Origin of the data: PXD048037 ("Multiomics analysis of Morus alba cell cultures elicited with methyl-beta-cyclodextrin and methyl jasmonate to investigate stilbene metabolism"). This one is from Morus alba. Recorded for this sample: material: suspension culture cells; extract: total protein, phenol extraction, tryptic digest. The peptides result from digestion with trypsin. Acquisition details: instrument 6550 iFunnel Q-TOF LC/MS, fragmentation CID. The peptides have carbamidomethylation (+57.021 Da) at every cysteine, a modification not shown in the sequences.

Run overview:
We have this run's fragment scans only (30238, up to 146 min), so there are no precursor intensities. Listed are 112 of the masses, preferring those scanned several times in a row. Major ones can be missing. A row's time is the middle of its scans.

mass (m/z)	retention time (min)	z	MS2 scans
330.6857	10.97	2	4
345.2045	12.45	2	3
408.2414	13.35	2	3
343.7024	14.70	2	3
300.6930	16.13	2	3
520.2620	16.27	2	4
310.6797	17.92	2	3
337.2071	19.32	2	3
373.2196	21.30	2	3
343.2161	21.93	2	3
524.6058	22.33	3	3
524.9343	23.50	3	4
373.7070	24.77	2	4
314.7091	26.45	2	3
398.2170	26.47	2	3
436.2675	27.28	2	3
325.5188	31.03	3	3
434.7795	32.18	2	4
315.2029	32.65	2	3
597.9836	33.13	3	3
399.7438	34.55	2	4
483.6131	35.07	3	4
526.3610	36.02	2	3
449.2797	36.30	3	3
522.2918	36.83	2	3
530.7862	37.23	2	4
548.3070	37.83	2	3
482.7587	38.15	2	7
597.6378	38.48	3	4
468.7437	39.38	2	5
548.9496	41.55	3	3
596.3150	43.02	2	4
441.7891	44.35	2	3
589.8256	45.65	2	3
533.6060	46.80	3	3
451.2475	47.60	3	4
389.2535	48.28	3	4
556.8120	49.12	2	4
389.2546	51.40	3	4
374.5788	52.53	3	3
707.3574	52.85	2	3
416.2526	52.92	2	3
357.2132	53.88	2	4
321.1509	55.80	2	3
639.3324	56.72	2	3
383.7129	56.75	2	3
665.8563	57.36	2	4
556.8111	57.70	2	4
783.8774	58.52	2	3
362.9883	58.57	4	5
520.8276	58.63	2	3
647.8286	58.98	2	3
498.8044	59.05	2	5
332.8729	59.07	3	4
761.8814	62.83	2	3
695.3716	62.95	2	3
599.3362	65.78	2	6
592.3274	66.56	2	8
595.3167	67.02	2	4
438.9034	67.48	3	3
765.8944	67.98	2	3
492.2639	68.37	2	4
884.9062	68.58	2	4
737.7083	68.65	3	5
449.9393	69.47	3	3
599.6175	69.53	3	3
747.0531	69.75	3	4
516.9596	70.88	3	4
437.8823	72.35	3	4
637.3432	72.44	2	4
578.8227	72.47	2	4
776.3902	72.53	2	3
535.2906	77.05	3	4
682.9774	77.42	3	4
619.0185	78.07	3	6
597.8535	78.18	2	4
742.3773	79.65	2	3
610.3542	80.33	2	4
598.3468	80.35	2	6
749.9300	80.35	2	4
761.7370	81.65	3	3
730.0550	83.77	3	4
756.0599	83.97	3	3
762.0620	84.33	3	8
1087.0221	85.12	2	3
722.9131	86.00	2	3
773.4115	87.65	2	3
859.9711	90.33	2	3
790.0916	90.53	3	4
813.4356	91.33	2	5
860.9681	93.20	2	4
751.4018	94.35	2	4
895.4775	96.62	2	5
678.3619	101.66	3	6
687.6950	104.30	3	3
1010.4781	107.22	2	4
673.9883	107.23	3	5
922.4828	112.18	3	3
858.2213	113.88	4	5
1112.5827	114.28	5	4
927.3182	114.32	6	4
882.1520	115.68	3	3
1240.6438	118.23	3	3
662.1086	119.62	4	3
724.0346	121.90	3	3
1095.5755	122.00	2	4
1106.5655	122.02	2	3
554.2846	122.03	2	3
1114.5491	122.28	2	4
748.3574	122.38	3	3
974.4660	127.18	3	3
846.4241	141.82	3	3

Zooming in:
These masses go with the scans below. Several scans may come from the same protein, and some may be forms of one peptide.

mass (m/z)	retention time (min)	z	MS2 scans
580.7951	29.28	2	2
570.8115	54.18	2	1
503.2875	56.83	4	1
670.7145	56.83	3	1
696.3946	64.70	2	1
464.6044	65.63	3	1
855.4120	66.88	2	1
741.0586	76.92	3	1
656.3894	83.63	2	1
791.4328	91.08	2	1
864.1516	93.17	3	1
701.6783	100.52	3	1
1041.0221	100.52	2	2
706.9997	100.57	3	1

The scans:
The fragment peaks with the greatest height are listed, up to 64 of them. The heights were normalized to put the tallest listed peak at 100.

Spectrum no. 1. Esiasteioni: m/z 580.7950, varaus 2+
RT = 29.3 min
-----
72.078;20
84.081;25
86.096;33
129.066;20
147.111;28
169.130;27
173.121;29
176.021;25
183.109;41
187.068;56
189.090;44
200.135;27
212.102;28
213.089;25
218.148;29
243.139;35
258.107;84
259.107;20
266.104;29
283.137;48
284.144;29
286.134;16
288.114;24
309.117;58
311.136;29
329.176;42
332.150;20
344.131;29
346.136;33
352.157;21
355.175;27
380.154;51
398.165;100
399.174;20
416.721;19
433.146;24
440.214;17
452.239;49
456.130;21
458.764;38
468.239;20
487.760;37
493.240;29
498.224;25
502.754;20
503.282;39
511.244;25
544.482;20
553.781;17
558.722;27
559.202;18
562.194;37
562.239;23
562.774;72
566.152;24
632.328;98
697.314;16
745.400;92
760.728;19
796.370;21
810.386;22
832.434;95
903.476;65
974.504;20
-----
Marked peaks: 147.111: y1 +K | 218.148: y2 +A | 503.282: y5 +GVE | 632.328: y6 +E | 745.400: y7 +I | 832.434: y8 +S | 416.721: y8(2+) | 903.476: y9 +A | 452.239: y9(2+) | 974.504: y10 +A | 487.760: y10(2+) | 187.068: b2 +EG | 258.107: b3 +A | 329.176: y3-H2O | 311.136: b4-H2O | 398.165: b5-H2O | 511.244: b6-H2O | 697.314: b8-H2O | 796.370: b9-H2O | 129.066: internal GA | 72.078: imm. V | 84.081: imm. K-NH3 | 86.096: imm. L/I
First choice: EGAASIEGVEAK, probability 99%
Protein: NAD(P)H dehydrogenase (quinone) (L484_002936, W9SHP8, Morus notabilis)

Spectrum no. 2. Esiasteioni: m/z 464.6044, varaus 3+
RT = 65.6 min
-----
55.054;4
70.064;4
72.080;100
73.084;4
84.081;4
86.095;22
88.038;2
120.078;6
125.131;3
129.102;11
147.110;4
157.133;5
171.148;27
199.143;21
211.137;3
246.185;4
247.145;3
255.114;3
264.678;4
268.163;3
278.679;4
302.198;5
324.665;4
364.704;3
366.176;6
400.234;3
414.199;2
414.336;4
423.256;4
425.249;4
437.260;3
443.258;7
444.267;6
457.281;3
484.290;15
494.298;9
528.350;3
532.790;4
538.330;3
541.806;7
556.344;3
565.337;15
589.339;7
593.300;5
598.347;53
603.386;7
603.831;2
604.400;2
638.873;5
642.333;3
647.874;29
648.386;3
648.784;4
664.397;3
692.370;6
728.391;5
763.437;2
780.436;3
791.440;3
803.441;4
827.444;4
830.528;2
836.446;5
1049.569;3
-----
Marked peaks: 147.110: y1 +K | 423.256: y3 +IY | 494.298: y4 +A | 565.337: y5 +A | 664.397: y6 +V | 836.446: y8 +GD | 603.831: y12(2+) | 443.258: b5 | 556.344: b6 +I | 278.679: b6(2+) | 728.391: b8 +GD | 364.704: b8(2+) | 827.444: b9 +V | 541.806: b12(2+) +AAI | 129.102: y1-H2O | 425.249: b5-H2O | 538.330: b6-H2O | 528.350: a6 | 72.080: imm. V | 84.081: imm. K-NH3 | 86.095: imm. L/I | 88.038: imm. D | 73.084: imm. V 13C
First choice: KGGLSIGDVAAIYK, probability 99%
Protein: Mitochondrial outer membrane protein porin 2 (L484_009397, W9RIY9, Morus notabilis)

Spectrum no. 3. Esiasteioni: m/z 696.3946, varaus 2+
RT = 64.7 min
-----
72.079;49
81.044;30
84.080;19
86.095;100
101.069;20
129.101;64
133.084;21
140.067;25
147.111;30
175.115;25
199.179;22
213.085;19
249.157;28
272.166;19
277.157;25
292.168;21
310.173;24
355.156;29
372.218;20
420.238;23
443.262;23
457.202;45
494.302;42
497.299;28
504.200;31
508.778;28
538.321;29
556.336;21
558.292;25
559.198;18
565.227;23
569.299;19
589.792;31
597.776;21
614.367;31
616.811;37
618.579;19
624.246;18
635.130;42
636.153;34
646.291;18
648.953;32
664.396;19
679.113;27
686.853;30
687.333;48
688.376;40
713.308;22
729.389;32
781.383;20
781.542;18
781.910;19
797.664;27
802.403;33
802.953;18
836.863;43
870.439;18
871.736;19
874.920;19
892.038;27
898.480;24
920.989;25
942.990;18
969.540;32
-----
Same neutral mass as scan 2, at another charge. The peaks in common include that scan's b5, b6, y1, y4 and y6.
Marked peaks: 147.111: y1 +K | 310.173: y2 +Y | 494.302: y4 +AI | 664.396: y6 +VA | 443.262: b5 | 556.336: b6 +I | 898.480: b10 | 969.540: b11 +A | 129.101: y1-H2O | 538.321: b6-H2O | 72.079: imm. V | 84.080: imm. K-NH3 | 86.095: imm. L/I
First choice: KGGLSIGDVAAIYK, probability 90%
Protein: Mitochondrial outer membrane protein porin 2 (L484_009397, W9RIY9, Morus notabilis)

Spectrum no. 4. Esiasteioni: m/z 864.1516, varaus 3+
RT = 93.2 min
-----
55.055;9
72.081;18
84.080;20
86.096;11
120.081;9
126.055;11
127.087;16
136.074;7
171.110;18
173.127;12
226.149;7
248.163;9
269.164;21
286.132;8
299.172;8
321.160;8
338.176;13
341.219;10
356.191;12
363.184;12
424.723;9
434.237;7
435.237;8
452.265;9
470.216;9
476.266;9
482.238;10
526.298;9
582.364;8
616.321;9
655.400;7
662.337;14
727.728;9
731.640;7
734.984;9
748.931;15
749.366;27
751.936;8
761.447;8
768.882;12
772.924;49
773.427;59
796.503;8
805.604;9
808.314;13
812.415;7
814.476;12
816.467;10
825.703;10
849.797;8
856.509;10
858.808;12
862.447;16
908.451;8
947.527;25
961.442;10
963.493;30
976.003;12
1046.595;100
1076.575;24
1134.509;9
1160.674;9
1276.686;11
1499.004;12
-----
Marked peaks: 248.163: y2 +TK | 363.184: y3 +D | 476.266: y4 +I | 662.337: y6 +GE | 749.366: y7 +S | 862.447: y8 +I | 963.493: y9 +T | 1076.575: y10 +L | 1276.686: y12 +SL | 772.924: y14(2+) +PK(carb) | 171.110: b2 +LG | 341.219: b4 +AV | 582.364: b6 +LQ | 947.527: b9 +HEV | 1046.595: b10 +V | 814.476: b15(2+) | 748.931: b14-H2O(2+) | 356.191: internal PK(carb)S | 72.081: imm. V | 84.080: imm. K-NH3 | 86.096: imm. L/I | 773.427: y14(2+) 13C
First choice: LGAVLQHEVVPK(carb)SLLTISGEIDTK, probability 90%
Protein: Mitochondrial outer membrane protein porin 2 (L484_009397, W9RIY9, Morus notabilis)

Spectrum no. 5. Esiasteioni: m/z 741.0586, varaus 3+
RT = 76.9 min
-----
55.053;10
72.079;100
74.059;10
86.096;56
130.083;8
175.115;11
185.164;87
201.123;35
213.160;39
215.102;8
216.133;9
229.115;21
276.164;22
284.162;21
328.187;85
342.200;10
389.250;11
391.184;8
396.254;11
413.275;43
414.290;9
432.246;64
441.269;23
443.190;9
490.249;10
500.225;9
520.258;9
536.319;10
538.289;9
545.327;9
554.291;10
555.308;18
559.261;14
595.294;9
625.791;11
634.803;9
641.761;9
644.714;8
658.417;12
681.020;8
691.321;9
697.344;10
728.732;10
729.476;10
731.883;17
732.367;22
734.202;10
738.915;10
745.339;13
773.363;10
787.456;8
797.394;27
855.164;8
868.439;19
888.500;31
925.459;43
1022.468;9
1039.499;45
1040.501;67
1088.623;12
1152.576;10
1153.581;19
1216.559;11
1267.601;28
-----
Marked peaks: 74.059: y1(2+) +K | 432.246: y4 +PST | 545.327: y5 +L | 658.417: y6 +I | 787.456: y7 +E | 888.500: y8 +T | 1088.623: y10 +TV | 738.915: y14(2+) | 215.102: b2 +VD | 745.339: b7 | 1216.559: b12-H2O | 72.079: imm. V | 86.096: imm. L/I
First choice: VDTDSNISTTVTVTEILPSTK, probability 90%
Protein: Mitochondrial outer membrane protein porin 2 (L484_009397, W9RIY9, Morus notabilis)
Another precursor seems to contribute: VLDINGATCFLTR (2+, m/z 740.38): 213.160: b2 | 328.187: b3 | 389.250: y3 | 441.269: b4 | 536.319: y4 | 797.394: y6 | 868.439: y7 | 925.459: y8 | 1039.499: y9

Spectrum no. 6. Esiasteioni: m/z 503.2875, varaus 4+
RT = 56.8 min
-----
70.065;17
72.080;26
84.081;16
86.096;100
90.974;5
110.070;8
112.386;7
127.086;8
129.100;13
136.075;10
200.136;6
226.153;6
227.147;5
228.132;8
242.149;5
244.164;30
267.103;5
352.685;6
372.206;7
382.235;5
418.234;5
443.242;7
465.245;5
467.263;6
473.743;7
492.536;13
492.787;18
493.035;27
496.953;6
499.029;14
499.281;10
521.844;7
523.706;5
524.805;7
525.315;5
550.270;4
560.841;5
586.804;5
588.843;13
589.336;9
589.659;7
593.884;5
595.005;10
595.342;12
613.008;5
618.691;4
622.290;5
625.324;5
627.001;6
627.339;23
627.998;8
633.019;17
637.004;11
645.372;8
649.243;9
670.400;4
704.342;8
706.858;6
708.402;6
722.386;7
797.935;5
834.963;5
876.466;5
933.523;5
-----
Marked peaks: 244.164: y2 +PK | 708.402: y6 | 524.805: y9(2+) +VLQ | 588.843: y11(2+) +GA | 645.372: y12(2+) +L | 595.005: y16(3+) | 633.019: y17(3+) +N | 228.132: b2 +LN | 550.270: b5 +NHA | 589.659: b16(3+) | 226.153: y2-H2O | 704.342: b6-NH3 | 200.136: a2 | 499.029: parent-NH3(4+) | 242.149: internal LQ | 465.245: internal HEVV | 70.065: imm. P | 72.080: imm. V | 84.081: imm. K-NH3 | 86.096: imm. L/I | 110.070: imm. H | 499.281: parent-NH3(4+) 13C | 595.342: y16(3+) 13C
First choice: LNNHAK(carb)LGAVLQHEVVPK, probability 40%
Protein: Mitochondrial outer membrane protein porin 2 (L484_009397, W9RIY9, Morus notabilis), if the peptide is right

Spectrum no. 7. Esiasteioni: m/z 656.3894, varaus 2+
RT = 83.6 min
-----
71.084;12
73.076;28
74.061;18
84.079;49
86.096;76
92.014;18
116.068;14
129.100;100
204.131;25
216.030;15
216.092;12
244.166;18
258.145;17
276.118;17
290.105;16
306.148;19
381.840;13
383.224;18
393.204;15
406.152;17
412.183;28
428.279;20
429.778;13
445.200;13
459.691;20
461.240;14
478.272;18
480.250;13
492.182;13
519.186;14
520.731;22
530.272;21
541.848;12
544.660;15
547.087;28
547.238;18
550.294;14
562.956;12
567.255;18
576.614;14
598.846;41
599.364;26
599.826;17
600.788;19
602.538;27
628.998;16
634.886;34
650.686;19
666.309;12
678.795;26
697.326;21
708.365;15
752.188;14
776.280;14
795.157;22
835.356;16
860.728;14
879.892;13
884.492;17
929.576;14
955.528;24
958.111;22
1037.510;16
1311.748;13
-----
Marked peaks: 116.068: y1 +P | 244.166: y2 +K | 428.279: y4 +AL | 929.576: y9 | 530.272: b4 | 884.492: b8 | 955.528: b9 +A | 478.272: b9(2+) | 598.846: b11(2+) +LK | 84.079: imm. K-NH3 | 86.096: imm. L/I
First choice: (carb)-NPKFGLAIALKP, probability 25%; alternatively NPK(carb)FGLAIALKP, probability 5%
Protein: Mitochondrial outer membrane protein porin 2 (L484_009397, W9RIY9, Morus notabilis), if the peptide is right

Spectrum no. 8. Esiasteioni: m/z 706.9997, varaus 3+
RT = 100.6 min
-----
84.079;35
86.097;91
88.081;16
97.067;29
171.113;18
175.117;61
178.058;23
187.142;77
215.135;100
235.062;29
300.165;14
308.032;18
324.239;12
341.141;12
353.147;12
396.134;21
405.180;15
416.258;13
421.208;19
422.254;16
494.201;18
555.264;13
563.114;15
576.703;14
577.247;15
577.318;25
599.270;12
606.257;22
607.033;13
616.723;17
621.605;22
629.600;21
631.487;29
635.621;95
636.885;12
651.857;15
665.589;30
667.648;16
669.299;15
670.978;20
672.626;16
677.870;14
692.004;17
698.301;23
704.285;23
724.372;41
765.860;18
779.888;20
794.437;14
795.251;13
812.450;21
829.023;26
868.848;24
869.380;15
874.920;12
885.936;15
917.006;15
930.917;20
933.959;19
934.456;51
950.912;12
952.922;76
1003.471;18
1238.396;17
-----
Marked peaks: no ion series assigned
First choice: unidentified

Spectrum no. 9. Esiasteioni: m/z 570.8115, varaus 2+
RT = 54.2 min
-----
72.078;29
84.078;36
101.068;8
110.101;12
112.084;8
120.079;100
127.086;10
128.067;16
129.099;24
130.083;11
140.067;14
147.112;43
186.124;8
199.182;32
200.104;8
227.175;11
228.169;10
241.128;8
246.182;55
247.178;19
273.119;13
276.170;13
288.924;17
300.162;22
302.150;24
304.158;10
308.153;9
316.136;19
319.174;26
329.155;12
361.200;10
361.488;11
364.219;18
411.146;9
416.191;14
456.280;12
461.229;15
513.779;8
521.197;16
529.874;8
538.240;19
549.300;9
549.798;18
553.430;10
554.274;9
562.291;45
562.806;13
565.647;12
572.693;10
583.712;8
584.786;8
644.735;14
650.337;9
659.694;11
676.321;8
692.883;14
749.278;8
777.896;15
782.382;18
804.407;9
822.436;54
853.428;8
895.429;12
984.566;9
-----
Marked peaks: no ion series assigned
First choice: no reliable match

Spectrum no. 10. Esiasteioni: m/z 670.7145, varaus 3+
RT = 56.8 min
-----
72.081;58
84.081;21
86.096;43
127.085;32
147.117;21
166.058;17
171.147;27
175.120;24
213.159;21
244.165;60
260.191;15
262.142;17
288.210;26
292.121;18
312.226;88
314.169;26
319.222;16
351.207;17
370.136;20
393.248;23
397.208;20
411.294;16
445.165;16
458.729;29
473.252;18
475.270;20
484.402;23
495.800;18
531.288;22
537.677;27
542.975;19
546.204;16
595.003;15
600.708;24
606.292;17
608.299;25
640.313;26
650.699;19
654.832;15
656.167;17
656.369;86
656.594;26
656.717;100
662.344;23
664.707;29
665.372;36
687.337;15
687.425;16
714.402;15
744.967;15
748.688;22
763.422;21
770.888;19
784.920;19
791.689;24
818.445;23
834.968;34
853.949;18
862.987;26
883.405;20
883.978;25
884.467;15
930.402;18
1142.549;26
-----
Marked peaks: no ion series assigned
First choice: no confident match

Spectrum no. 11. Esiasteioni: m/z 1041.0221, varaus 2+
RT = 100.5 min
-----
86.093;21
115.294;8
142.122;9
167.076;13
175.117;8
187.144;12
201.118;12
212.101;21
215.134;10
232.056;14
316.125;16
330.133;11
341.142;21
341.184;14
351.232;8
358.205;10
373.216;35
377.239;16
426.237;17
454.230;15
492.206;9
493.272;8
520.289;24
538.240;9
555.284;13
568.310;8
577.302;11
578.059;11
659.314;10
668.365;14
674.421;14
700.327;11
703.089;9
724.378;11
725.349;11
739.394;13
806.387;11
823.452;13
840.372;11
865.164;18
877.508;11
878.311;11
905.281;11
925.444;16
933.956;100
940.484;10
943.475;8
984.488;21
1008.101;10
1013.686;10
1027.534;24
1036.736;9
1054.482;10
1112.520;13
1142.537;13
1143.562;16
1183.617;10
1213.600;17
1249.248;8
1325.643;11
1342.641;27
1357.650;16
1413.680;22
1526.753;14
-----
Marked peaks: 175.117: y1 +R | 373.216: y3 +PT | 520.289: y4 +F | 577.302: y5 +G | 724.378: y6 +F | 823.452: y7 +V | 1027.534: y9 +GF | 1213.600: y11 +AD | 1342.641: y12 +E | 1413.680: y13 +A | 1526.753: y14 +L | 933.956: y17(2+) +PNE | 984.488: y18(2+) +T | 426.237: b4 | 555.284: b5 +E | 668.365: b6 +L | 739.394: b7 +A | 1357.650: b13 | 925.444: y17-NH3(2+) | 187.144: a2 | 212.101: internal PN | 454.230: internal PNEL
First choice: ITPNELAEADGFVFGFPTR, probability 99%
Protein: NAD(P)H dehydrogenase (quinone) (L484_002936, W9SHP8, Morus notabilis)

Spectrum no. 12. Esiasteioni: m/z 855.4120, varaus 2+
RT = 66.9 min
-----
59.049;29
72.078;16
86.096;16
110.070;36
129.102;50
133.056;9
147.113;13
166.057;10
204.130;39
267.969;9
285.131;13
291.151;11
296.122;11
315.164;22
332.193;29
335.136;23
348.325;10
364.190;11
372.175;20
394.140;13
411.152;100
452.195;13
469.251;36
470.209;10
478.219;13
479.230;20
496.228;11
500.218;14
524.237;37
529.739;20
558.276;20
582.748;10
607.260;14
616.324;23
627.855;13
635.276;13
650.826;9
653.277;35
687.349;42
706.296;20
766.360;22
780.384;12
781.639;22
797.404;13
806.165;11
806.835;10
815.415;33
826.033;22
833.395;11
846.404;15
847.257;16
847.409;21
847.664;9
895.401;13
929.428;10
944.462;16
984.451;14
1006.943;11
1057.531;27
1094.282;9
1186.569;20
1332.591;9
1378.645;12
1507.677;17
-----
Marked peaks: 147.113: y1 +K | 204.130: y2 +G | 332.193: y3 +Q | 469.251: y4 +H | 616.324: y5 +F | 687.349: y6 +A | 815.415: y7 +Q | 944.462: y8 +E | 1057.531: y9 +L | 1186.569: y10 +E | 296.122: b3 +(pyro)-QPS | 411.152: b4 +D | 524.237: b5 +L | 653.277: b6 +E | 766.360: b7 +L | 895.401: b8 +E | 1378.645: b12 | 129.102: y1-H2O | 315.164: y3-NH3 | 635.276: b6-H2O | 846.404: parent-H2O(2+) | 372.175: internal ELE | 86.096: imm. L/I | 110.070: imm. H
First choice: (pyro)-QPSDLELEQAFHQGK, probability 99%
Protein: NAD(P)H dehydrogenase (quinone) (L484_002936, W9SHP8, Morus notabilis)

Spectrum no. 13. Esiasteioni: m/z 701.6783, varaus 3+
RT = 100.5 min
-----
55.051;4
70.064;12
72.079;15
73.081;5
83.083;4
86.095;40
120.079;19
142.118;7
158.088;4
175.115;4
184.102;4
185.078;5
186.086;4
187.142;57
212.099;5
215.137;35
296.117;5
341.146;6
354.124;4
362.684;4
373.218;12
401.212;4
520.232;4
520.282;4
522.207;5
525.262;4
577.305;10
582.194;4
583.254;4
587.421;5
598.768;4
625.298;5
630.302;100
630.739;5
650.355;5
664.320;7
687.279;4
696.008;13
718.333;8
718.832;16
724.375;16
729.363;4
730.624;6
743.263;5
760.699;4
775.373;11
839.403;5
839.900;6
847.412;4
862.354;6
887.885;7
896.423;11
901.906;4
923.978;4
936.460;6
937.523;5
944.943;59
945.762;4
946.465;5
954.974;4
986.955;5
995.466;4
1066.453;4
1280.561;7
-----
Compared with scan 11, this peptide measures about 21.98 Da heavier. The peaks in common include scan 11's y3, y4, y5 and y6. Moved by the same mass, divided by the ion's charge: that scan's y17(2+) to 944.943, y18(2+) to 995.466.
Marked peaks: 373.218: y3 +PTR | 520.282: y4 +F | 577.305: y5 +G | 724.375: y6 +F | 718.333: y13(2+) | 839.403: y15(2+) +EL | 896.423: y16(2+) +N | 944.943: y17(2+) +P | 630.302: y17(3+) | 995.466: y18(2+) +T | 215.137: b2 +IT | 1280.561: b12 | 986.955: y18-NH3(2+) | 650.355: b6-H2O | 187.142: a2 | 696.008: parent-NH3(3+) | 341.146: internal PNE | 525.262: internal PNELA | 70.064: imm. P | 72.079: imm. V | 86.095: imm. L/I | 120.079: imm. F | 839.900: y15(2+) 13C
First choice: ITPNELAEADGFVFGFPTR with a sodium ion in place of a proton (+21.982 Da); the site is not settled, probability 90%
Protein: NAD(P)H dehydrogenase (quinone) (L484_002936, W9SHP8, Morus notabilis)

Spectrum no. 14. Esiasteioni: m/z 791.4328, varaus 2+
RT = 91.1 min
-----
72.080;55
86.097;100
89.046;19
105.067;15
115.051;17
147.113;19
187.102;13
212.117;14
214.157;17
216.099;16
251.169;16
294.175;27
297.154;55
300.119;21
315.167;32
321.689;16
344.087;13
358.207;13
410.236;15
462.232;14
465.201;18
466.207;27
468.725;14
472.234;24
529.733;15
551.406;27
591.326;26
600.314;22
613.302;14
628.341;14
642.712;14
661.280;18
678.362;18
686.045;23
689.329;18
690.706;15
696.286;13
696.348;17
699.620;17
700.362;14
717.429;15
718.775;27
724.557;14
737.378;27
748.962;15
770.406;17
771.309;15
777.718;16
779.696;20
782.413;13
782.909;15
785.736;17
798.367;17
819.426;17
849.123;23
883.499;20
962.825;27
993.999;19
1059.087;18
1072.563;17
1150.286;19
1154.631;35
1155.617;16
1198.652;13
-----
Marked peaks: 147.113: y1 +K | 628.341: y4 +YK(carb)F | 883.499: y7 +AAI | 1154.631: y10 +GDV | 115.051: b2 +GG | 315.167: b4 +LS | 770.406: b9 | 297.154: b4-H2O | 410.236: b5-H2O | 782.909: parent-NH3(2+) | 72.080: imm. V | 86.097: imm. L/I
First choice: GGLSIGDVAAIYK(carb)FK, probability 85%
Protein: Mitochondrial outer membrane protein porin 2 (L484_009397, W9RIY9, Morus notabilis)

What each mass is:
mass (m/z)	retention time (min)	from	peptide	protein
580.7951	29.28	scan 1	EGAASIEGVEAK	NAD(P)H dehydrogenase (quinone) (W9SHP8)
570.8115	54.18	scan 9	no label	-
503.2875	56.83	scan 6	LNNHAK(carb)LGAVLQHEVVPK (only a guess)	Mitochondrial outer membrane protein porin 2 (W9RIY9), if the peptide is right
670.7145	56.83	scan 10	no label	-
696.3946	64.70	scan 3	KGGLSIGDVAAIYK	Mitochondrial outer membrane protein porin 2 (W9RIY9)
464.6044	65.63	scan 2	KGGLSIGDVAAIYK	Mitochondrial outer membrane protein porin 2 (W9RIY9)
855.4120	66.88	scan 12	(pyro)-QPSDLELEQAFHQGK	NAD(P)H dehydrogenase (quinone) (W9SHP8)
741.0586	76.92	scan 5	VDTDSNISTTVTVTEILPSTK	Mitochondrial outer membrane protein porin 2 (W9RIY9)
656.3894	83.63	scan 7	(carb)-NPKFGLAIALKP (only a guess)	Mitochondrial outer membrane protein porin 2 (W9RIY9), if the peptide is right
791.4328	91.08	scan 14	GGLSIGDVAAIYK(carb)FK	Mitochondrial outer membrane protein porin 2 (W9RIY9)
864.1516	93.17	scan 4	LGAVLQHEVVPK(carb)SLLTISGEIDTK	Mitochondrial outer membrane protein porin 2 (W9RIY9)
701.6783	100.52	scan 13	ITPNELAEADGFVFGFPTR with a sodium ion in place of a proton (+21.982 Da); the site is not settled	NAD(P)H dehydrogenase (quinone) (W9SHP8)
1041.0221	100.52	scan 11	ITPNELAEADGFVFGFPTR	NAD(P)H dehydrogenase (quinone) (W9SHP8)
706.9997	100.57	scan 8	no label	-

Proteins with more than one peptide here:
- Scans 1, 11, 12 and 13: 3 peptides of NAD(P)H dehydrogenase (quinone) (L484_002936, W9SHP8, Morus notabilis). These scans cover residues 25-36, 63-81 and 176-190 of its 203 residues.
- Scans 2, 3, 4, 5 and 14: 4 peptides of Mitochondrial outer membrane protein porin 2 (L484_009397, W9RIY9, Morus notabilis). These scans cover residues 48-63, 71-91 and 237-260 of its 276 residues. Scans 6 and 7 may belong here too.